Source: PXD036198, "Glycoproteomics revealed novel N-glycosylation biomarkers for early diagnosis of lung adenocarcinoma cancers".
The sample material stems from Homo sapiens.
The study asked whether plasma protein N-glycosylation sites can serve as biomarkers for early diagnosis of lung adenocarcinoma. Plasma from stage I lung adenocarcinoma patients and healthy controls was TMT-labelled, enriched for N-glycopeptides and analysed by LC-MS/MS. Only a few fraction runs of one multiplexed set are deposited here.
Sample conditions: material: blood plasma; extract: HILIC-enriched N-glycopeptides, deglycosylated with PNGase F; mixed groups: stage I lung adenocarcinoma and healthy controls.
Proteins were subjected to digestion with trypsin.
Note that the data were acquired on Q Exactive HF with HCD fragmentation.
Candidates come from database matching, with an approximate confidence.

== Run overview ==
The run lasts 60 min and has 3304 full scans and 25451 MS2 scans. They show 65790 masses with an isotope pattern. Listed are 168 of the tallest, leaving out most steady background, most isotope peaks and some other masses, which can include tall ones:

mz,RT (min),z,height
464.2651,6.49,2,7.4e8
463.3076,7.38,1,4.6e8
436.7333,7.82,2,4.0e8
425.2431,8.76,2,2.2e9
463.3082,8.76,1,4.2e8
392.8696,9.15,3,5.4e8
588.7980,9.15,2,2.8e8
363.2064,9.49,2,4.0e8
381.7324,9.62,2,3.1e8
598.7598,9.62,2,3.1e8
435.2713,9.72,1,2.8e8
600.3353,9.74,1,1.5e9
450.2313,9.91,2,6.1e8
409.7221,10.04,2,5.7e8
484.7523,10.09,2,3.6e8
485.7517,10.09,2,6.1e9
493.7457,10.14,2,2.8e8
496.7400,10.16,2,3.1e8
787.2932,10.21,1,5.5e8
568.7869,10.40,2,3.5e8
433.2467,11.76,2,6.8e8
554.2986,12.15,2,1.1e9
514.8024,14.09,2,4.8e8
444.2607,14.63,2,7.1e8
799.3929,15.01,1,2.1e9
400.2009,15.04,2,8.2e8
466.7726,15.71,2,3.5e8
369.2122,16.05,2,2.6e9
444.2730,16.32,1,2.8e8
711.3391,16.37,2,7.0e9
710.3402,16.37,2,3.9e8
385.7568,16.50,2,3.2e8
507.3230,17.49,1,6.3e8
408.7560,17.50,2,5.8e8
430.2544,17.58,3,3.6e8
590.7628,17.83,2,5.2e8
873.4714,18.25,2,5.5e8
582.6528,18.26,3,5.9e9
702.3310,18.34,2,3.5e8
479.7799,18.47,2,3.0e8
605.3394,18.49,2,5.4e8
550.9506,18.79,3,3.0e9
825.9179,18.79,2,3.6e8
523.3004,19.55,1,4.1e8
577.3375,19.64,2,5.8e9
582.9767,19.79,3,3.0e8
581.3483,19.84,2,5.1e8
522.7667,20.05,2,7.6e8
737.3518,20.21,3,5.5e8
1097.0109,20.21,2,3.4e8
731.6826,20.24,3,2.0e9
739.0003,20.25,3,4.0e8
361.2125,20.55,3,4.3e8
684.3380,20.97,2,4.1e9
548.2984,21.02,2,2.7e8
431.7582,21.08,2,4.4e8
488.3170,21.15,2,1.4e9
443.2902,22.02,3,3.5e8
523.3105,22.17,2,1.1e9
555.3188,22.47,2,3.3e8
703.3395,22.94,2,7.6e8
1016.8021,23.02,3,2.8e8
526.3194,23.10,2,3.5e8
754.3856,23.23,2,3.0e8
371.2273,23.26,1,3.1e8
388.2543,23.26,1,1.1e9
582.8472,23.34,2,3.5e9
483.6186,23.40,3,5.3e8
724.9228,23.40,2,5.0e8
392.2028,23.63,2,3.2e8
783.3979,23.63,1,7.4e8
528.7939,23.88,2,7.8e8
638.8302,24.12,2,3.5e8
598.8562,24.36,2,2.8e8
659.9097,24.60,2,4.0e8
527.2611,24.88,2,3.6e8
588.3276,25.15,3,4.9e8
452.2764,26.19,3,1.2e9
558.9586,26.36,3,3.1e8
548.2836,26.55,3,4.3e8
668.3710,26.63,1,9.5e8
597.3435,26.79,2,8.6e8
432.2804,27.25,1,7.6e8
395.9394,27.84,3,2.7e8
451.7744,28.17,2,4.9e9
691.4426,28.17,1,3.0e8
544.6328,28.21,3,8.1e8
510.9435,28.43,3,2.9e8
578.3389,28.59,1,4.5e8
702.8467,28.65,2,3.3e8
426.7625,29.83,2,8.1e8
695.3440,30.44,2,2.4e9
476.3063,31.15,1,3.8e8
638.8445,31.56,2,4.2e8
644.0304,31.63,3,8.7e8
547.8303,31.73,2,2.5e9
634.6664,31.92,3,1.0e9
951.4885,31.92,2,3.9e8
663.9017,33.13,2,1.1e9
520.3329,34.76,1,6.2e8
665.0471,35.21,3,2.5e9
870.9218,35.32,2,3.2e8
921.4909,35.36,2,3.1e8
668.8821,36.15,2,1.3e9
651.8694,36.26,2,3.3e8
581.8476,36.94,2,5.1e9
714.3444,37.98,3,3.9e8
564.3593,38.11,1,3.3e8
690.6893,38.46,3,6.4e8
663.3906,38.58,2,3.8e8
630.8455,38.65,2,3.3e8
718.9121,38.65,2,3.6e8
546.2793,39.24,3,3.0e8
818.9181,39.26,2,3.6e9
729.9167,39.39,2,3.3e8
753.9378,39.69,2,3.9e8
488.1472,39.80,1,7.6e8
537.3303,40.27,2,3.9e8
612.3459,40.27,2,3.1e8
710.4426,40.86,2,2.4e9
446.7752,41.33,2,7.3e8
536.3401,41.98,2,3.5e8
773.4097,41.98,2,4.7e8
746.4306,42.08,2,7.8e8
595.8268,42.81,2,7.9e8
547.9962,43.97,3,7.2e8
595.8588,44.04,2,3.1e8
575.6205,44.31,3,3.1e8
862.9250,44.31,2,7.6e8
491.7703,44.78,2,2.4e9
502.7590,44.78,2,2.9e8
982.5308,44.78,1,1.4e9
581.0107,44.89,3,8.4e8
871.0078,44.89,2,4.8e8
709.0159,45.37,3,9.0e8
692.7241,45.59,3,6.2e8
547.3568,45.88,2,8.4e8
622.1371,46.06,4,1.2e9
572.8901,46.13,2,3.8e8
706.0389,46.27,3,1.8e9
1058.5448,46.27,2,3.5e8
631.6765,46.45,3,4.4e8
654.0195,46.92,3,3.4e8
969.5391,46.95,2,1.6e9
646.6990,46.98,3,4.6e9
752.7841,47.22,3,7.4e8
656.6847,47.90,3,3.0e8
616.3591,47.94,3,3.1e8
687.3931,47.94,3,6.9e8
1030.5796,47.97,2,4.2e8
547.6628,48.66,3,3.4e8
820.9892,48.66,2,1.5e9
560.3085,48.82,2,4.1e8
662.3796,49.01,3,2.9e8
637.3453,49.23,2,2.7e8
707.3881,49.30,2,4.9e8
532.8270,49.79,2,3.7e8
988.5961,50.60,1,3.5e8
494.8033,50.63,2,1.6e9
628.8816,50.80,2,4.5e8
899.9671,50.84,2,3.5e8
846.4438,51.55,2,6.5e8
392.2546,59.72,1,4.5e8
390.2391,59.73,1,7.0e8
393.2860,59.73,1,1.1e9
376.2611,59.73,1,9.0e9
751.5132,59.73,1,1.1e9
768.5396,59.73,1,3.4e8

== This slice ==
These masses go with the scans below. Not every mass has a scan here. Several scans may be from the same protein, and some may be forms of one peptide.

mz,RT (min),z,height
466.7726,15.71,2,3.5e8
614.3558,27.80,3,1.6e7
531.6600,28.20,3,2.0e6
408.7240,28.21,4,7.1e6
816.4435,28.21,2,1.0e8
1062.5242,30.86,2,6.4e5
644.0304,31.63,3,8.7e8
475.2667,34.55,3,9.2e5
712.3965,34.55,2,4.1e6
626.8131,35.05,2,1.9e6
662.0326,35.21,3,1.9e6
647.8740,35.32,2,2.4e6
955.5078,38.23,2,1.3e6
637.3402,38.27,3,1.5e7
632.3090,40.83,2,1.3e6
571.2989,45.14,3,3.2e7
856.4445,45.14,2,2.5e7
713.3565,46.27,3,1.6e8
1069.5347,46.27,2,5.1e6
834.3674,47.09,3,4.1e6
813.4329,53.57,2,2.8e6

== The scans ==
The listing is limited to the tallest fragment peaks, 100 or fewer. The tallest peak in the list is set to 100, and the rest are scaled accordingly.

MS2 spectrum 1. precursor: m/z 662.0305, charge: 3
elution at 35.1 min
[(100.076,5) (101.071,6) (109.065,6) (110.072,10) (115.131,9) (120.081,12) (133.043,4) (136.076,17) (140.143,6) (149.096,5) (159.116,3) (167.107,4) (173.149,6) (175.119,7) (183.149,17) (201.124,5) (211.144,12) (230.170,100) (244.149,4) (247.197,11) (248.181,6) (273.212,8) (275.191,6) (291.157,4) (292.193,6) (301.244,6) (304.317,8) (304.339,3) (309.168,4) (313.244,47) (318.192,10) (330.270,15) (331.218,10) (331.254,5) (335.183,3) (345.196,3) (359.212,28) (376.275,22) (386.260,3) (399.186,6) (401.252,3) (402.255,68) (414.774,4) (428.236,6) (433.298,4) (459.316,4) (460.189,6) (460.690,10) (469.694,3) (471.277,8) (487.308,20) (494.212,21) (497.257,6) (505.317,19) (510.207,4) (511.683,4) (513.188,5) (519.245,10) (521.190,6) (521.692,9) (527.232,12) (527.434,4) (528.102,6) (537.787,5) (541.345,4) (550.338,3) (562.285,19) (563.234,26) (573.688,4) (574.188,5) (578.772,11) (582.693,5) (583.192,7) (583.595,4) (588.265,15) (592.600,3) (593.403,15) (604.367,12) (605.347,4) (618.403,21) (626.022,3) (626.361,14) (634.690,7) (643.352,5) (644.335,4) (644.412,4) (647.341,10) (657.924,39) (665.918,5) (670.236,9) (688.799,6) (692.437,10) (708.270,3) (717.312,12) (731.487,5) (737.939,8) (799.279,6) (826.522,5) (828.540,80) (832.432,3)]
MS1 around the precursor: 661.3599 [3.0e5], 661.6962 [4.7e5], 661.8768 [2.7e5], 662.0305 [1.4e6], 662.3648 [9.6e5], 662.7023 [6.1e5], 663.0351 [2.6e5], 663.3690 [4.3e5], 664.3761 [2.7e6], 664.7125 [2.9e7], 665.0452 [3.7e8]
Peak assignments:
376.275: y1
505.317: y2
618.403: y3
731.487: y4
828.540: y5
414.774: y5^2
593.403: y6^2
657.924: y7^2
737.939: y8^2
359.212: b1
510.207: b2
670.236: b3
799.279: b4
578.772: b5^2
487.308: y2-H2O
331.218: a1
647.341: C[+57.0215]EK[+229.1629] internal
133.043: immonium C(cam)
230.170: cleaved tag
Ranking:
* [+229.1629]-EC[+47.9847]C[+57.0215]EK[+229.1629]PLLEK[+229.1629], fairly high, 90%

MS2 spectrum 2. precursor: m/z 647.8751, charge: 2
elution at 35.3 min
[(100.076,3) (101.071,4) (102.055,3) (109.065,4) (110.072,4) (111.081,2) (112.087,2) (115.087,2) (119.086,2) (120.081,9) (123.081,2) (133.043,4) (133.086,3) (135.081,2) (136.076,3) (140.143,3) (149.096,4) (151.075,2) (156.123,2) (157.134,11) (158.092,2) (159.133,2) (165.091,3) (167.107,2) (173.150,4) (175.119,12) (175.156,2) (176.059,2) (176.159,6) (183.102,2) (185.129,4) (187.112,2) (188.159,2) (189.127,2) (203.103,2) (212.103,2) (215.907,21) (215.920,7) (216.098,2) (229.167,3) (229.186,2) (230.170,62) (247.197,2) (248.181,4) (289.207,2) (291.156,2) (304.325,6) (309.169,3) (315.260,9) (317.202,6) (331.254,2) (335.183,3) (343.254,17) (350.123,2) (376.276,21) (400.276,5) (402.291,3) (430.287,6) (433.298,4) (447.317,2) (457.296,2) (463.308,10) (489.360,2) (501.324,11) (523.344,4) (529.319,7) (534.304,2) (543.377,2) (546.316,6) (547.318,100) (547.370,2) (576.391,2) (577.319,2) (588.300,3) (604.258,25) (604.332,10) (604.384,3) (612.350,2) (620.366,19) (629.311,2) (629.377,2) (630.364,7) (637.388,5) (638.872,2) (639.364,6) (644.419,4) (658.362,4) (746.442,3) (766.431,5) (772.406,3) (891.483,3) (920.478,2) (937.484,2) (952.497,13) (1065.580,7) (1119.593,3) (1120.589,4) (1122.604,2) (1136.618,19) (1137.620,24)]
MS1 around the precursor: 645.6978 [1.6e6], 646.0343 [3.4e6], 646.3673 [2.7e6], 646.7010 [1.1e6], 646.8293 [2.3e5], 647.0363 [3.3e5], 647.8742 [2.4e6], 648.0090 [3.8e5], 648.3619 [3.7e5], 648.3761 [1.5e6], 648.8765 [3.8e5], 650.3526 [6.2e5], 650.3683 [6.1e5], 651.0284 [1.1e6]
Peak assignments:
376.276: y1
523.344: y2
637.388: y3
766.431: y4
952.497: y6
343.254: b1
400.276: b2
529.319: b3
658.362: b4
772.406: b5
620.366: y3-NH3
315.260: a1
501.324: a3
630.364: a4
638.872: prec-H2O^2
639.364: prec-NH3^2
102.055: immonium E
120.081: immonium F
230.170: cleaved tag
Ranking:
* [+229.1629]-LGEENFK[+229.1629], high, 99%

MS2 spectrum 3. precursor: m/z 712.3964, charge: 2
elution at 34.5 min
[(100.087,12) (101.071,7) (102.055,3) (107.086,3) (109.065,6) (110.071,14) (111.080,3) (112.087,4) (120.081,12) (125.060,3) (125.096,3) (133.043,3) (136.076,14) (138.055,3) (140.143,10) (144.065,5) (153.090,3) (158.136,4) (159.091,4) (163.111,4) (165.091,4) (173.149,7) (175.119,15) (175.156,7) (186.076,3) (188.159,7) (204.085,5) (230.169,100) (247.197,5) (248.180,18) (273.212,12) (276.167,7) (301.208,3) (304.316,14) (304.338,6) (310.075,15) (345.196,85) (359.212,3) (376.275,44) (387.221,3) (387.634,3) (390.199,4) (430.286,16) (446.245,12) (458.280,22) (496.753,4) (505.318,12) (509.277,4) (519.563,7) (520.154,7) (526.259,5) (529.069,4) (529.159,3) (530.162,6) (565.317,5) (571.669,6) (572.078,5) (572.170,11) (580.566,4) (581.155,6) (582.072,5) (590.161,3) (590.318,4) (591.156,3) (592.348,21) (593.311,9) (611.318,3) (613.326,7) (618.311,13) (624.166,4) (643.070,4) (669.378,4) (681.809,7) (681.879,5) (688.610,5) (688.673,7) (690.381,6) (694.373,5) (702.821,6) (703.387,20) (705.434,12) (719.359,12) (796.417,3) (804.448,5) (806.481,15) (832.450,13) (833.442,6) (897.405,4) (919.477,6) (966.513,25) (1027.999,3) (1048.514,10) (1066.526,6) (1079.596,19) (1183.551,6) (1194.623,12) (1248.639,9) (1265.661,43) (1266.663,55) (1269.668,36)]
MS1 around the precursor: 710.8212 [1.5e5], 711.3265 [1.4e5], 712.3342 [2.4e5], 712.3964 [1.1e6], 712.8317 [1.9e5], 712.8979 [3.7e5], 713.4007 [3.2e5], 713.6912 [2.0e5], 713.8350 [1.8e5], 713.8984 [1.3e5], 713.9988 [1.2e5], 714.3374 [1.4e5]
Peak assignments:
376.275: y1
505.318: y2
592.348: y3
705.434: y4
806.481: y5
966.513: y6
1079.596: y7
345.196: b1
458.280: b2
618.311: b3
719.359: b4
832.450: b5
919.477: b6
1048.514: b7
430.286: a2
590.318: a3
804.448: a5
703.387: prec-H2O^2
102.055: immonium E
133.043: immonium C(cam)
230.169: cleaved tag
Ranking:
* [+229.1629]-DIC[+57.0215]TLSEK[+229.1629], high, 99%

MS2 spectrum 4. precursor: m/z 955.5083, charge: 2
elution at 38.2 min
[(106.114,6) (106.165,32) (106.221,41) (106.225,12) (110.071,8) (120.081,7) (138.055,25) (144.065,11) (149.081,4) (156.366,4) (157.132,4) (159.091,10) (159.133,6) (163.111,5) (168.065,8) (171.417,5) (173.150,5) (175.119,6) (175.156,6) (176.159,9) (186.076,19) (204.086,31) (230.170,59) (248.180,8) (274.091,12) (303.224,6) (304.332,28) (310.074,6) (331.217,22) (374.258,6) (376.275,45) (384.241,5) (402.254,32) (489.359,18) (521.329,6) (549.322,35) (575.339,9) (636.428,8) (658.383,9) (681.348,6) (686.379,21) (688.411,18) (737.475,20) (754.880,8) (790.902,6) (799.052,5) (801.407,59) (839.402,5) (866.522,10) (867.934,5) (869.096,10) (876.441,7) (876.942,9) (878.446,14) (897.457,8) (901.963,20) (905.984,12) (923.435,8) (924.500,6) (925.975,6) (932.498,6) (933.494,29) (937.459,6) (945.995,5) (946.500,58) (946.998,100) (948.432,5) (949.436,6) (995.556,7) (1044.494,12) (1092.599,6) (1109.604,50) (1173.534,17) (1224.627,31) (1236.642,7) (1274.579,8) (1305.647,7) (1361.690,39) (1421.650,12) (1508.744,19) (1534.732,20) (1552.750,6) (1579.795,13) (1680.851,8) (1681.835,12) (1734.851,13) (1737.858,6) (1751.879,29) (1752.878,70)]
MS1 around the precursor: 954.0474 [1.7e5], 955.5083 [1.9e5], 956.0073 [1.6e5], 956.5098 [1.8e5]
Peak assignments:
376.275: y1
489.359: y2
636.428: y3
737.475: y4
866.522: y5
995.556: y6
1109.604: y7
1224.627: y8
1361.690: y9
681.348: y9^2
1508.744: y10
754.880: y10^2
1579.795: y11
331.217: b1
402.254: b2
549.322: b3
686.379: b4
801.407: b5
1044.494: b7
1173.534: b8
1274.579: b9
1421.650: b10
1534.732: b11
384.241: b2-H2O
303.224: a1
374.258: a2
521.329: a3
658.383: a4
946.500: prec-H2O^2
946.998: prec-NH3^2
110.071: immonium H
120.081: immonium F
230.170: cleaved tag
Ranking:
* [+229.1629]-TAFHDNEETFLK[+229.1629], high, 99%

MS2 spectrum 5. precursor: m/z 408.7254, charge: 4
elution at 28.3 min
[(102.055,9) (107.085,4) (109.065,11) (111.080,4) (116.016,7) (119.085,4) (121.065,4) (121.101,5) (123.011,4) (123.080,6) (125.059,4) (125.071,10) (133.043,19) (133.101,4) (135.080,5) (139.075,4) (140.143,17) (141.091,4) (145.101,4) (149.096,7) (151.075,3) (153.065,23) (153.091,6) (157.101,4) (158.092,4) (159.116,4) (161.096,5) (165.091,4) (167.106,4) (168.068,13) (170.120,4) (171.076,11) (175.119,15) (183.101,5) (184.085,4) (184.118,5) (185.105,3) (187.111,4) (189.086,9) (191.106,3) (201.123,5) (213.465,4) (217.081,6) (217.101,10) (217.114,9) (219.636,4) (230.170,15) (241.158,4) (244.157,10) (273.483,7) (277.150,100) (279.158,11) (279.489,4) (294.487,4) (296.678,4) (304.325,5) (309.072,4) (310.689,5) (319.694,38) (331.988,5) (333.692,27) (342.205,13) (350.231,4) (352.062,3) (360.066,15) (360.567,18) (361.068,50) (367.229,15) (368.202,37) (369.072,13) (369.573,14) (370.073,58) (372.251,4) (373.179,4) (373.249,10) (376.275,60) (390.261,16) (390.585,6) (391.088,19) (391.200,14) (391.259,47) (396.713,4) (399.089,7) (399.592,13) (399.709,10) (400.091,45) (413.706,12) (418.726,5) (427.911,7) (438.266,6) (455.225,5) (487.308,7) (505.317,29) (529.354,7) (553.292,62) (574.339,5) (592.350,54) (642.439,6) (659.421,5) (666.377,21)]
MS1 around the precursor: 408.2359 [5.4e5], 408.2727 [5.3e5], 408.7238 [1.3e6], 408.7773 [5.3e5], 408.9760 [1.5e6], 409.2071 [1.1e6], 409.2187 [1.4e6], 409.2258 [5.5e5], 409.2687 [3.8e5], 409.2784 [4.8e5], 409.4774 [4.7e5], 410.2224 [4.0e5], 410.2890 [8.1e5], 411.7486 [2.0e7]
Against scan 3, the neutral mass is about 208.09 Da heavier. Shared peaks include that scan's y1, y2 and y3. Shifted by that mass: that scan's b1 to 553.292 (b3 here), b2 to 666.377 (b4 here).
Peak assignments:
376.275: y1
505.317: y2
592.350: y3
296.678: y3^2
367.229: b1
184.118: b1^2
438.266: b2
219.636: b2^2
553.292: b3
277.150: b3^2
666.377: b4
333.692: b4^2
413.706: b5^2
487.308: y2-H2O
244.157: y2-H2O^2
574.339: y3-H2O
455.225: b6-H2O^2
102.055: immonium E
133.043: immonium C(cam)
230.170: cleaved tag
Ranking:
* [+229.1629]-HADIC[+57.0215]TLSEK[+229.1629], high, 99%

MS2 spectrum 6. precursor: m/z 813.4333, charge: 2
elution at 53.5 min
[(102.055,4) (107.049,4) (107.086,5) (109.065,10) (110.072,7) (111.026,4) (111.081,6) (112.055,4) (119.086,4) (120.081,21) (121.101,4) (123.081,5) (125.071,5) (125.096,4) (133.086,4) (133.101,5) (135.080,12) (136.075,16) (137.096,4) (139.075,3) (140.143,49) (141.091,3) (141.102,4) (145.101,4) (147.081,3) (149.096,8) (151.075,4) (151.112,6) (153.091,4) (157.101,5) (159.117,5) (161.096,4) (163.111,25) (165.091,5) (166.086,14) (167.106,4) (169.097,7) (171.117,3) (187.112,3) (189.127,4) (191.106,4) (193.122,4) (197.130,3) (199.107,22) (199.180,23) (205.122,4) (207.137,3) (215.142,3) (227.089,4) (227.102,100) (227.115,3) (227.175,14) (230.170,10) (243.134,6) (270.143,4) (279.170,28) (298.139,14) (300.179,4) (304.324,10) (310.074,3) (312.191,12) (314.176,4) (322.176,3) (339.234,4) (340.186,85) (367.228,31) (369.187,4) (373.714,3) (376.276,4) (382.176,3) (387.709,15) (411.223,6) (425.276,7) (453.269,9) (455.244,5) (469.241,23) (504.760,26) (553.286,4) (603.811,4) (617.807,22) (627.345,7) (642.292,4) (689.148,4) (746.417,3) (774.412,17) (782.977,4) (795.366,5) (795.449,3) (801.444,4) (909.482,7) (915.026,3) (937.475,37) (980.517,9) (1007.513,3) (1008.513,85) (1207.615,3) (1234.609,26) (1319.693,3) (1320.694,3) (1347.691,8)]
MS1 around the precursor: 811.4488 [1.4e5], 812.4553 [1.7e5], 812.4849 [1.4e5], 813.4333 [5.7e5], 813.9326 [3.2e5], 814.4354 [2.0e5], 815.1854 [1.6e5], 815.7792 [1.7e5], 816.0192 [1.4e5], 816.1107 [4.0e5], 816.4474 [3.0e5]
Peak assignments:
166.086: y1
279.170: y2
367.228: b1
627.345: b3
774.412: b4
937.475: b5
469.241: b5^2
1008.513: b6
504.760: b6^2
553.286: b7^2
1234.609: b8
617.807: b8^2
1347.691: b9
339.234: a1
746.417: a4
909.482: a5
980.517: a6
1319.693: a9
298.139: APE internal
322.176: PEL-H2O internal
340.186: PEL internal
382.176: FYA internal
411.223: APEL internal
453.269: PELL internal
642.292: PYFYA internal
102.055: immonium E
110.072: immonium H
120.081: immonium F
136.075: immonium Y
230.170: cleaved tag
1320.694: a9 13C
Ranking:
* [+229.1629]-HPYFYAPELLF, high, 99%

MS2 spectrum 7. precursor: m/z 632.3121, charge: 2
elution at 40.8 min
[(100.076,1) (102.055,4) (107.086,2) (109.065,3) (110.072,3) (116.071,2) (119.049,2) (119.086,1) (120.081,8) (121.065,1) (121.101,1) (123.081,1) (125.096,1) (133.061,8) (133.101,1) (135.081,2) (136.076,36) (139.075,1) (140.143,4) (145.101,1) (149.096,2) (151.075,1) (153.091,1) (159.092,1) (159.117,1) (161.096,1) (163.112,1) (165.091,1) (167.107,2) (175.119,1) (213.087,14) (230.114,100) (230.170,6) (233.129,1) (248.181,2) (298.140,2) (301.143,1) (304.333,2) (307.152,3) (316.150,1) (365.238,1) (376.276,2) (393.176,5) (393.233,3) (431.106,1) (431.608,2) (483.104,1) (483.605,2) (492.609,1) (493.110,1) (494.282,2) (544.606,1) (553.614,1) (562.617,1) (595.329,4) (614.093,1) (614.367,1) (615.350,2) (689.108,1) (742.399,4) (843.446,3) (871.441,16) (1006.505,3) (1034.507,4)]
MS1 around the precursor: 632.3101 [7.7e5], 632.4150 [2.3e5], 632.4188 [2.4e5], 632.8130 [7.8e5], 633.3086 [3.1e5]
Peak assignments:
133.061: y1
230.114: y2
393.176: y3
393.233: b1
494.282: b2
595.329: b3
742.399: b4
871.441: b5
1034.507: b6
213.087: y2-NH3
365.238: a1
843.446: a5
1006.505: a6
102.055: immonium E
120.081: immonium F
136.076: immonium Y
230.170: cleaved tag
Ranking:
* [+229.1629]-YTTFEYPN, high, 99%

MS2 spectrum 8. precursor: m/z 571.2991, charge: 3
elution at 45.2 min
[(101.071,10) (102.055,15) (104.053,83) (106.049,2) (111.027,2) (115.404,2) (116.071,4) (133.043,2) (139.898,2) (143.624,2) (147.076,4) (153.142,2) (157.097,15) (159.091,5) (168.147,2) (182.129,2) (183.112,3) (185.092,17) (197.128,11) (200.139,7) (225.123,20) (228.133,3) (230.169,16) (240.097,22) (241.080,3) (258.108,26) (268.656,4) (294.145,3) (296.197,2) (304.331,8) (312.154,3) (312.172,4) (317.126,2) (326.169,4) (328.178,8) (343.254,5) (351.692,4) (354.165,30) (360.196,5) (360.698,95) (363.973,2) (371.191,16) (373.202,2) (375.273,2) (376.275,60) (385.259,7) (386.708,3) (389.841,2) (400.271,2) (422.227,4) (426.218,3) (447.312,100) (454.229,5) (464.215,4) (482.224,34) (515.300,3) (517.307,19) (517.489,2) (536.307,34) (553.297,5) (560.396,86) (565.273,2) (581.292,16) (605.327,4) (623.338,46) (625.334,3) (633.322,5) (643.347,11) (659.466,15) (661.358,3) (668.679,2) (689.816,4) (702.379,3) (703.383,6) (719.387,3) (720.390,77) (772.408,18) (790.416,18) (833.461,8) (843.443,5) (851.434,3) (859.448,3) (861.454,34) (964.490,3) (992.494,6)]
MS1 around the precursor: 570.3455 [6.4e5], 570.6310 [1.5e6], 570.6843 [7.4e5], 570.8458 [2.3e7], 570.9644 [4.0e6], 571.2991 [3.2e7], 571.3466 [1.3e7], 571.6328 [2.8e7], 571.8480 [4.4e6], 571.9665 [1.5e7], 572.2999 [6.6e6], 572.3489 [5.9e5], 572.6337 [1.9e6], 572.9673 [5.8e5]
Peak assignments:
376.275: y1
536.307: y2
268.656: y2^2
623.338: y3
312.172: y3^2
720.390: y4
360.698: y4^2
851.434: y5
426.218: y5^2
343.254: b1
400.271: b2
515.300: b3
859.448: b6
605.327: y3-H2O
702.379: y4-H2O
351.692: y4-H2O^2
104.053: immonium M
133.043: immonium C(cam)
159.091: immonium W
230.169: cleaved tag
703.383: y4-H2O 13C
Ranking:
* [+229.1629]-LGN[+0.9840]WSAMPSC[+57.0215]K[+229.1629] via the M+2 peak, fairly high, 90%

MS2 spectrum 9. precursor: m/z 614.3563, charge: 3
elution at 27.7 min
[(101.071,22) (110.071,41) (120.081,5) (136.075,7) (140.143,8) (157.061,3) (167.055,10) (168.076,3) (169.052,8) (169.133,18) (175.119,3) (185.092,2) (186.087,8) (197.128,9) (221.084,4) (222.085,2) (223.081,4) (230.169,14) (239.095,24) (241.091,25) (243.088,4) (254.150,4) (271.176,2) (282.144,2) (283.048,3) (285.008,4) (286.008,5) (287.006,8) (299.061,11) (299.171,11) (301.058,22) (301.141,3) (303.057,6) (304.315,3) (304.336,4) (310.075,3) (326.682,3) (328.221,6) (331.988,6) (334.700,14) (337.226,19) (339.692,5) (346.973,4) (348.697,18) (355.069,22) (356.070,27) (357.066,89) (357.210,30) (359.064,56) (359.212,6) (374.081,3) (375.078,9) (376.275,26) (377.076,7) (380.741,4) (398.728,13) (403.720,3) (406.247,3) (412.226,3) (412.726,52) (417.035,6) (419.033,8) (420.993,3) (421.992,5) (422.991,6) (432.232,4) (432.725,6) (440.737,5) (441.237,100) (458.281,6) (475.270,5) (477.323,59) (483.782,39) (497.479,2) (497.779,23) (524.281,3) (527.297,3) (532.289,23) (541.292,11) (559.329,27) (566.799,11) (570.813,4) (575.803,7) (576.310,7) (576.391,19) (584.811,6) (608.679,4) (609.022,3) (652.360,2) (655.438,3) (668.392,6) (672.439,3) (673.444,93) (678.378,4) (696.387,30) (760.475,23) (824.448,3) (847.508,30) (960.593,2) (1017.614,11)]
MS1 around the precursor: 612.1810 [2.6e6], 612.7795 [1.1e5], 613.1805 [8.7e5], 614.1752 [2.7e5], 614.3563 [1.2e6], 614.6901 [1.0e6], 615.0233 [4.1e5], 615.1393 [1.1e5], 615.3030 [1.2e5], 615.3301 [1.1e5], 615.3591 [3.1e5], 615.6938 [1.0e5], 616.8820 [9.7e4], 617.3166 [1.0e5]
Peak assignments:
376.275: y1
477.323: y2
576.391: y3
673.444: y4
337.226: y4^2
760.475: y5
380.741: y5^2
847.508: y6
960.593: y7
1017.614: y8
359.212: b1
458.281: b2
559.329: b3
696.387: b4
348.697: b4^2
824.448: b5
412.726: b5^2
441.237: b6^2
497.779: b7^2
541.292: b8^2
584.811: b9^2
655.438: y4-H2O
328.221: y4-H2O^2
678.378: b4-H2O
339.692: b4-H2O^2
403.720: b5-H2O^2
432.232: b6-H2O^2
432.725: b6-NH3^2
532.289: b8-H2O^2
575.803: b9-H2O^2
668.392: a4
608.679: prec-NH3^3
169.133: PV-CO internal
185.092: SP internal
186.087: QG internal
197.128: PV internal
299.171: QGL internal
101.071: immonium Q
110.071: immonium H
230.169: cleaved tag
576.310: b9-H2O^2 13C
Ranking:
* [+229.1629]-EVTHQGLSSPVTK[+229.1629], high, 99%

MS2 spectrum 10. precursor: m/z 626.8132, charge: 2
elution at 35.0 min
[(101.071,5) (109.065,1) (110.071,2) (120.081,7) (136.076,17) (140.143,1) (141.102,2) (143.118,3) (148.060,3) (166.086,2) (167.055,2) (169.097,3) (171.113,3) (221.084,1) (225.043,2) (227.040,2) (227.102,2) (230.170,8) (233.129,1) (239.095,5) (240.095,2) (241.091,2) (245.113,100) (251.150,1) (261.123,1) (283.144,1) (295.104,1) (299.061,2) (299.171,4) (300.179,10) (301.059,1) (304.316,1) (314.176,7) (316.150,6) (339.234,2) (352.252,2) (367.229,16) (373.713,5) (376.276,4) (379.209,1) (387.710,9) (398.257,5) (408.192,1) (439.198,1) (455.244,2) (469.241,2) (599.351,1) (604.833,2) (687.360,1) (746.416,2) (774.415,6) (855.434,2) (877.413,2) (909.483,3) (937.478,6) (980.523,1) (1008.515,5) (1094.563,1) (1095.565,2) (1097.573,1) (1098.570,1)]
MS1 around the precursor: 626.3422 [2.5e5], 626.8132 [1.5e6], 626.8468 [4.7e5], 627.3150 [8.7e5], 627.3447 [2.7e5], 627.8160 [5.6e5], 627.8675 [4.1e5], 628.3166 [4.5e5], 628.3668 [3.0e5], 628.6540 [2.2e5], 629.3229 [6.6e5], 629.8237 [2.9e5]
Against scan 6, this peptide measures about 373.24 Da lighter. Shared peaks include that scan's b1, b4, b5, b5^2 and b6.
Peak assignments:
148.060: y1
245.113: y2
316.150: y3
367.229: b1
774.415: b4
387.710: b4^2
937.478: b5
469.241: b5^2
1008.515: b6
227.102: y2-H2O
339.234: a1
599.351: a3
746.416: a4
909.483: a5
980.523: a6
141.102: AP-CO internal
169.097: AP internal
233.129: PY-CO internal
261.123: PY internal
408.192: PYF internal
110.071: immonium H
120.081: immonium F
136.076: immonium Y
230.170: cleaved tag
Ranking:
* [+229.1629]-HPYFYAPE, fairly high, 95%

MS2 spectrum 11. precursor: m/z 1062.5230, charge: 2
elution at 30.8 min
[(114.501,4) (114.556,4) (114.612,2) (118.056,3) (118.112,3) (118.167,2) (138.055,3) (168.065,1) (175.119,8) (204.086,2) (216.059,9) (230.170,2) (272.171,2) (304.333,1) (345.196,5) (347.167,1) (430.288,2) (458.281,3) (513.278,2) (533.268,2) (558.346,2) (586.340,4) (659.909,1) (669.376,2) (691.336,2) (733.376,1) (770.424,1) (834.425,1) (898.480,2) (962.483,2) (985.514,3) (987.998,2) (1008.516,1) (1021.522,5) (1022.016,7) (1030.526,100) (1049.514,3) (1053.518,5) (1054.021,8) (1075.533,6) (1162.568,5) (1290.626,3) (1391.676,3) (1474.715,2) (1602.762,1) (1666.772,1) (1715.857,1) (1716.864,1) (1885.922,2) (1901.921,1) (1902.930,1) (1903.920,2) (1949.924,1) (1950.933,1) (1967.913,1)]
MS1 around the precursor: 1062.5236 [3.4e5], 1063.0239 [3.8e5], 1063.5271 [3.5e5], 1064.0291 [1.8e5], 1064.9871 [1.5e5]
Peak assignments:
175.119: y1
347.167: y3
533.268: y5
691.336: y7
345.196: b1
458.281: b2
586.340: b3
430.288: a2
558.346: a3
1053.518: prec-NH3^2
230.170: cleaved tag
1054.021: prec-NH3^2 13C
Ranking:
* [+229.1629]-DIQMTQ[+0.9840]SPSTLSASVGDR via the M+1 peak, very low, 25%

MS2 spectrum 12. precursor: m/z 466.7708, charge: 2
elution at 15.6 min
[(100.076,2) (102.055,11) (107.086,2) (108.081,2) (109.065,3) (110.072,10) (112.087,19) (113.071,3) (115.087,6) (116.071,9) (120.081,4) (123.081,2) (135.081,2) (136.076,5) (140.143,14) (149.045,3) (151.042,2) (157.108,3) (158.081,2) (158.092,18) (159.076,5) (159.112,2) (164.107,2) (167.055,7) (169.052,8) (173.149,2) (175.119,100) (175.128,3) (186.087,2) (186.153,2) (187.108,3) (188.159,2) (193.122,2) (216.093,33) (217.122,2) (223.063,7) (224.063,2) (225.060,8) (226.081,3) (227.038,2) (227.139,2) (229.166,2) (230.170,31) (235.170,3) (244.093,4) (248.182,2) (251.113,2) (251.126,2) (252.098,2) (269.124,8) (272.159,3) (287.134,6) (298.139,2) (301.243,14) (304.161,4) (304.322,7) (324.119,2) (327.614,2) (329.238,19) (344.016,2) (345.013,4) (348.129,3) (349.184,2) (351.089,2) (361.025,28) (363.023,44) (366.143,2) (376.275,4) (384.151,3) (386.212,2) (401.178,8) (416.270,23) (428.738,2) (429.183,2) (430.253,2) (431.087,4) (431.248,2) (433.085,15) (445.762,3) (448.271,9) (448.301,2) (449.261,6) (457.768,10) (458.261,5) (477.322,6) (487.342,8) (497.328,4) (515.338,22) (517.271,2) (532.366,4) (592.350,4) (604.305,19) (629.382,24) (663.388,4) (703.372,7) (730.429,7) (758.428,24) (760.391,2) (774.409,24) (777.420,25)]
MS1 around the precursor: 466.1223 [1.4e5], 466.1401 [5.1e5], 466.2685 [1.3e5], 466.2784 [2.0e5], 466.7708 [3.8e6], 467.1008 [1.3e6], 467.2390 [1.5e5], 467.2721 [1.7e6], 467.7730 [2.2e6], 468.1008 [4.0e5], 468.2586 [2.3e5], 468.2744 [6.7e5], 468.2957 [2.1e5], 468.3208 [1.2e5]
Peak assignments:
175.119: y1
517.271: y5
604.305: y6
329.238: b1
416.270: b2
515.338: b3
758.428: b6
157.108: y1-H2O
158.092: y1-NH3
401.178: y4-NH3
497.328: b3-H2O
301.243: a1
487.342: a3
730.429: a6
457.768: prec-H2O^2
458.261: prec-NH3^2
244.093: AGD internal
112.087: immonium R-NH3
230.170: cleaved tag
Ranking:
* [+229.1629]-VSVAGDR, low, 40%
* [+229.1629]-VSVADGR, very low, 25%

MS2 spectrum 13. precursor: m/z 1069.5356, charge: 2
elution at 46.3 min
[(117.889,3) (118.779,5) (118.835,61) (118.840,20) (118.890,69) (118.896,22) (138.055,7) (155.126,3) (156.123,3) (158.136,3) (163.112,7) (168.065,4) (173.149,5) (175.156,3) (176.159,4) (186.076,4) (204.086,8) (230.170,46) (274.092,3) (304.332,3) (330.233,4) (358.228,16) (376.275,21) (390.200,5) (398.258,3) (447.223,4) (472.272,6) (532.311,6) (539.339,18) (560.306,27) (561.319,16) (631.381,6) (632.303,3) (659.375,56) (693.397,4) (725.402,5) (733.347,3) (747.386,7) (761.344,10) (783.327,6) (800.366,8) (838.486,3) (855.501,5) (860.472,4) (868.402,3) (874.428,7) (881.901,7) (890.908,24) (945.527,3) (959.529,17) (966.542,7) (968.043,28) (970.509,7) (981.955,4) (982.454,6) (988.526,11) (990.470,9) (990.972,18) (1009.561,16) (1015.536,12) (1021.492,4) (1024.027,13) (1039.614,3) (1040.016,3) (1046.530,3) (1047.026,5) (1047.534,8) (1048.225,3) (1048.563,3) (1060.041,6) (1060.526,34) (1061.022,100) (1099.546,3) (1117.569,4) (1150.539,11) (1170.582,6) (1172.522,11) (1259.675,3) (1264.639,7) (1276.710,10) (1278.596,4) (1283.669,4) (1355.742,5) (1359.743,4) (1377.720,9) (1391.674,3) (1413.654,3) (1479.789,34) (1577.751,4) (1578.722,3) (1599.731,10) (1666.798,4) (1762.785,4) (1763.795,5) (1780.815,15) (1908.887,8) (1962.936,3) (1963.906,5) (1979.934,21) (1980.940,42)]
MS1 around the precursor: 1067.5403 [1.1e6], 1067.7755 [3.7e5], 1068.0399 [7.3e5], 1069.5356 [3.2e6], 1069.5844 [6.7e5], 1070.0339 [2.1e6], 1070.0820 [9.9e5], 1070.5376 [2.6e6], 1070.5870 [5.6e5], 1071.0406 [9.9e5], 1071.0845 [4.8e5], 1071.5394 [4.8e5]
Peak assignments:
376.275: y1
539.339: y2
725.402: y4
838.486: y5
966.542: y6
1117.569: y7
1264.639: y8
1377.720: y9
1666.798: y11
358.228: b1
472.272: b2
632.303: b3
761.344: b4
874.428: b5
1021.492: b6
1172.522: b7
1413.654: b9
1599.731: b11
1762.785: b12
1763.795: y12-NH3
330.233: a1
733.347: a4
1060.526: prec-H2O^2
1061.022: prec-NH3^2
390.200: ELF internal
230.170: cleaved tag
Ranking:
* [+229.1629]-QNC[+57.0215]ELFEQLGEYK[+229.1629] and a sodium ion in place of a proton (+21.982 Da), position not fixed by the fragments, fairly high, 90%

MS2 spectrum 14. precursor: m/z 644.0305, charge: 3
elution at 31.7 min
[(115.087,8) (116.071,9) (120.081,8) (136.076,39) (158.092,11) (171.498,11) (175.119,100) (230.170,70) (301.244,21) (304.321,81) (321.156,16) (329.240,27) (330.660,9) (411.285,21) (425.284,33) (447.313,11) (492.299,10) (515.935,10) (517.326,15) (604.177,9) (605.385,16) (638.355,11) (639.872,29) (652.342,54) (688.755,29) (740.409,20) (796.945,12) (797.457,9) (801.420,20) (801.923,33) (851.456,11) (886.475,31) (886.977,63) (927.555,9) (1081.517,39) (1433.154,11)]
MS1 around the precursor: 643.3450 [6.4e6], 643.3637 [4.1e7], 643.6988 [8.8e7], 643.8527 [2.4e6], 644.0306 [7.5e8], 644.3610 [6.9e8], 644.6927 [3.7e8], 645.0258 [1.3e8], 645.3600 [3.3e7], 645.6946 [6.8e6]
Peak assignments:
175.119: y1
652.342: y5
329.240: b1
492.299: b2
425.284: b3^2
517.326: b5^2
158.092: y1-NH3
321.156: y2-NH3
301.244: a1
136.076: immonium Y
230.170: cleaved tag
Ranking:
* [+229.1629]-VYK[+229.1629]PSAGN[+0.9840]NSLYR via the M+2 peak, medium, 75%
* [+229.1629]-VYK[+229.1629]PSAGNNSLYR via the M+3 peak, very low, 10%

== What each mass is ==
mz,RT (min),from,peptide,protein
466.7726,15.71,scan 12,[+229.1629]-VSVAGDR (only a guess),-
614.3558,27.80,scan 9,[+229.1629]-EVTHQGLSSPVTK[+229.1629],Immunoglobulin kappa light chain (P0DOX7) (or a close relative)
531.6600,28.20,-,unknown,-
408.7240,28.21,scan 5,[+229.1629]-HADIC[+57.0215]TLSEK[+229.1629],ALB
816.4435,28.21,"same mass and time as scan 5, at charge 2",[+229.1629]-HADIC[+57.0215]TLSEK[+229.1629],ALB
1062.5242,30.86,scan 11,[+229.1629]-DIQMTQ[+0.9840]SPSTLSASVGDR via the M+1 peak (only a guess),"Immunoglobulin kappa light chain (P0DOX7) (or a close relative), if the peptide is right"
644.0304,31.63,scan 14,[+229.1629]-VYK[+229.1629]PSAGN[+0.9840]NSLYR via the M+2 peak (uncertain),APOH
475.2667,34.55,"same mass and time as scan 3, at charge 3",[+229.1629]-DIC[+57.0215]TLSEK[+229.1629],ALB
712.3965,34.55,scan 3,[+229.1629]-DIC[+57.0215]TLSEK[+229.1629],ALB
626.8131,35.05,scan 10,[+229.1629]-HPYFYAPE,ALB
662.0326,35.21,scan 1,[+229.1629]-EC[+47.9847]C[+57.0215]EK[+229.1629]PLLEK[+229.1629],ALB
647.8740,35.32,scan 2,[+229.1629]-LGEENFK[+229.1629],ALB
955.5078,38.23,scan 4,[+229.1629]-TAFHDNEETFLK[+229.1629],ALB
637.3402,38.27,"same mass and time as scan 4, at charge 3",[+229.1629]-TAFHDNEETFLK[+229.1629],ALB
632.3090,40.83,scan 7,[+229.1629]-YTTFEYPN,APOH
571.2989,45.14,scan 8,[+229.1629]-LGN[+0.9840]WSAMPSC[+57.0215]K[+229.1629] via the M+2 peak,APOH
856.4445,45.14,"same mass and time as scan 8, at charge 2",[+229.1629]-LGN[+0.9840]WSAMPSC[+57.0215]K[+229.1629] via the M+2 peak,APOH
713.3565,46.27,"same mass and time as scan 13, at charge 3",[+229.1629]-QNC[+57.0215]ELFEQLGEYK[+229.1629] with a sodium ion in place of a proton (+21.982 Da); the site is not settled,ALB
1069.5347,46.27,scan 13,"[+229.1629]-QNC[+57.0215]ELFEQLGEYK[+229.1629] plus a sodium ion in place of a proton (+21.982 Da), site not determined",ALB
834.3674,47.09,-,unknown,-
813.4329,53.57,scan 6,[+229.1629]-HPYFYAPELLF,ALB

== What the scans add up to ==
- Scans 1, 2, 3, 4, 5, 6, 10 and 13: 8 peptides of Albumin (ALB, P02768). These scans cover residues 38-44, 149-160, 170-180, 301-310, 414-426 and 534-543 of its 609 residues.
- Scans 7, 8 and 14: 3 peptides of Beta-2-glycoprotein 1 (APOH, P02749). These scans cover residues 97-104, 155-167 and 251-261 of its 345 residues.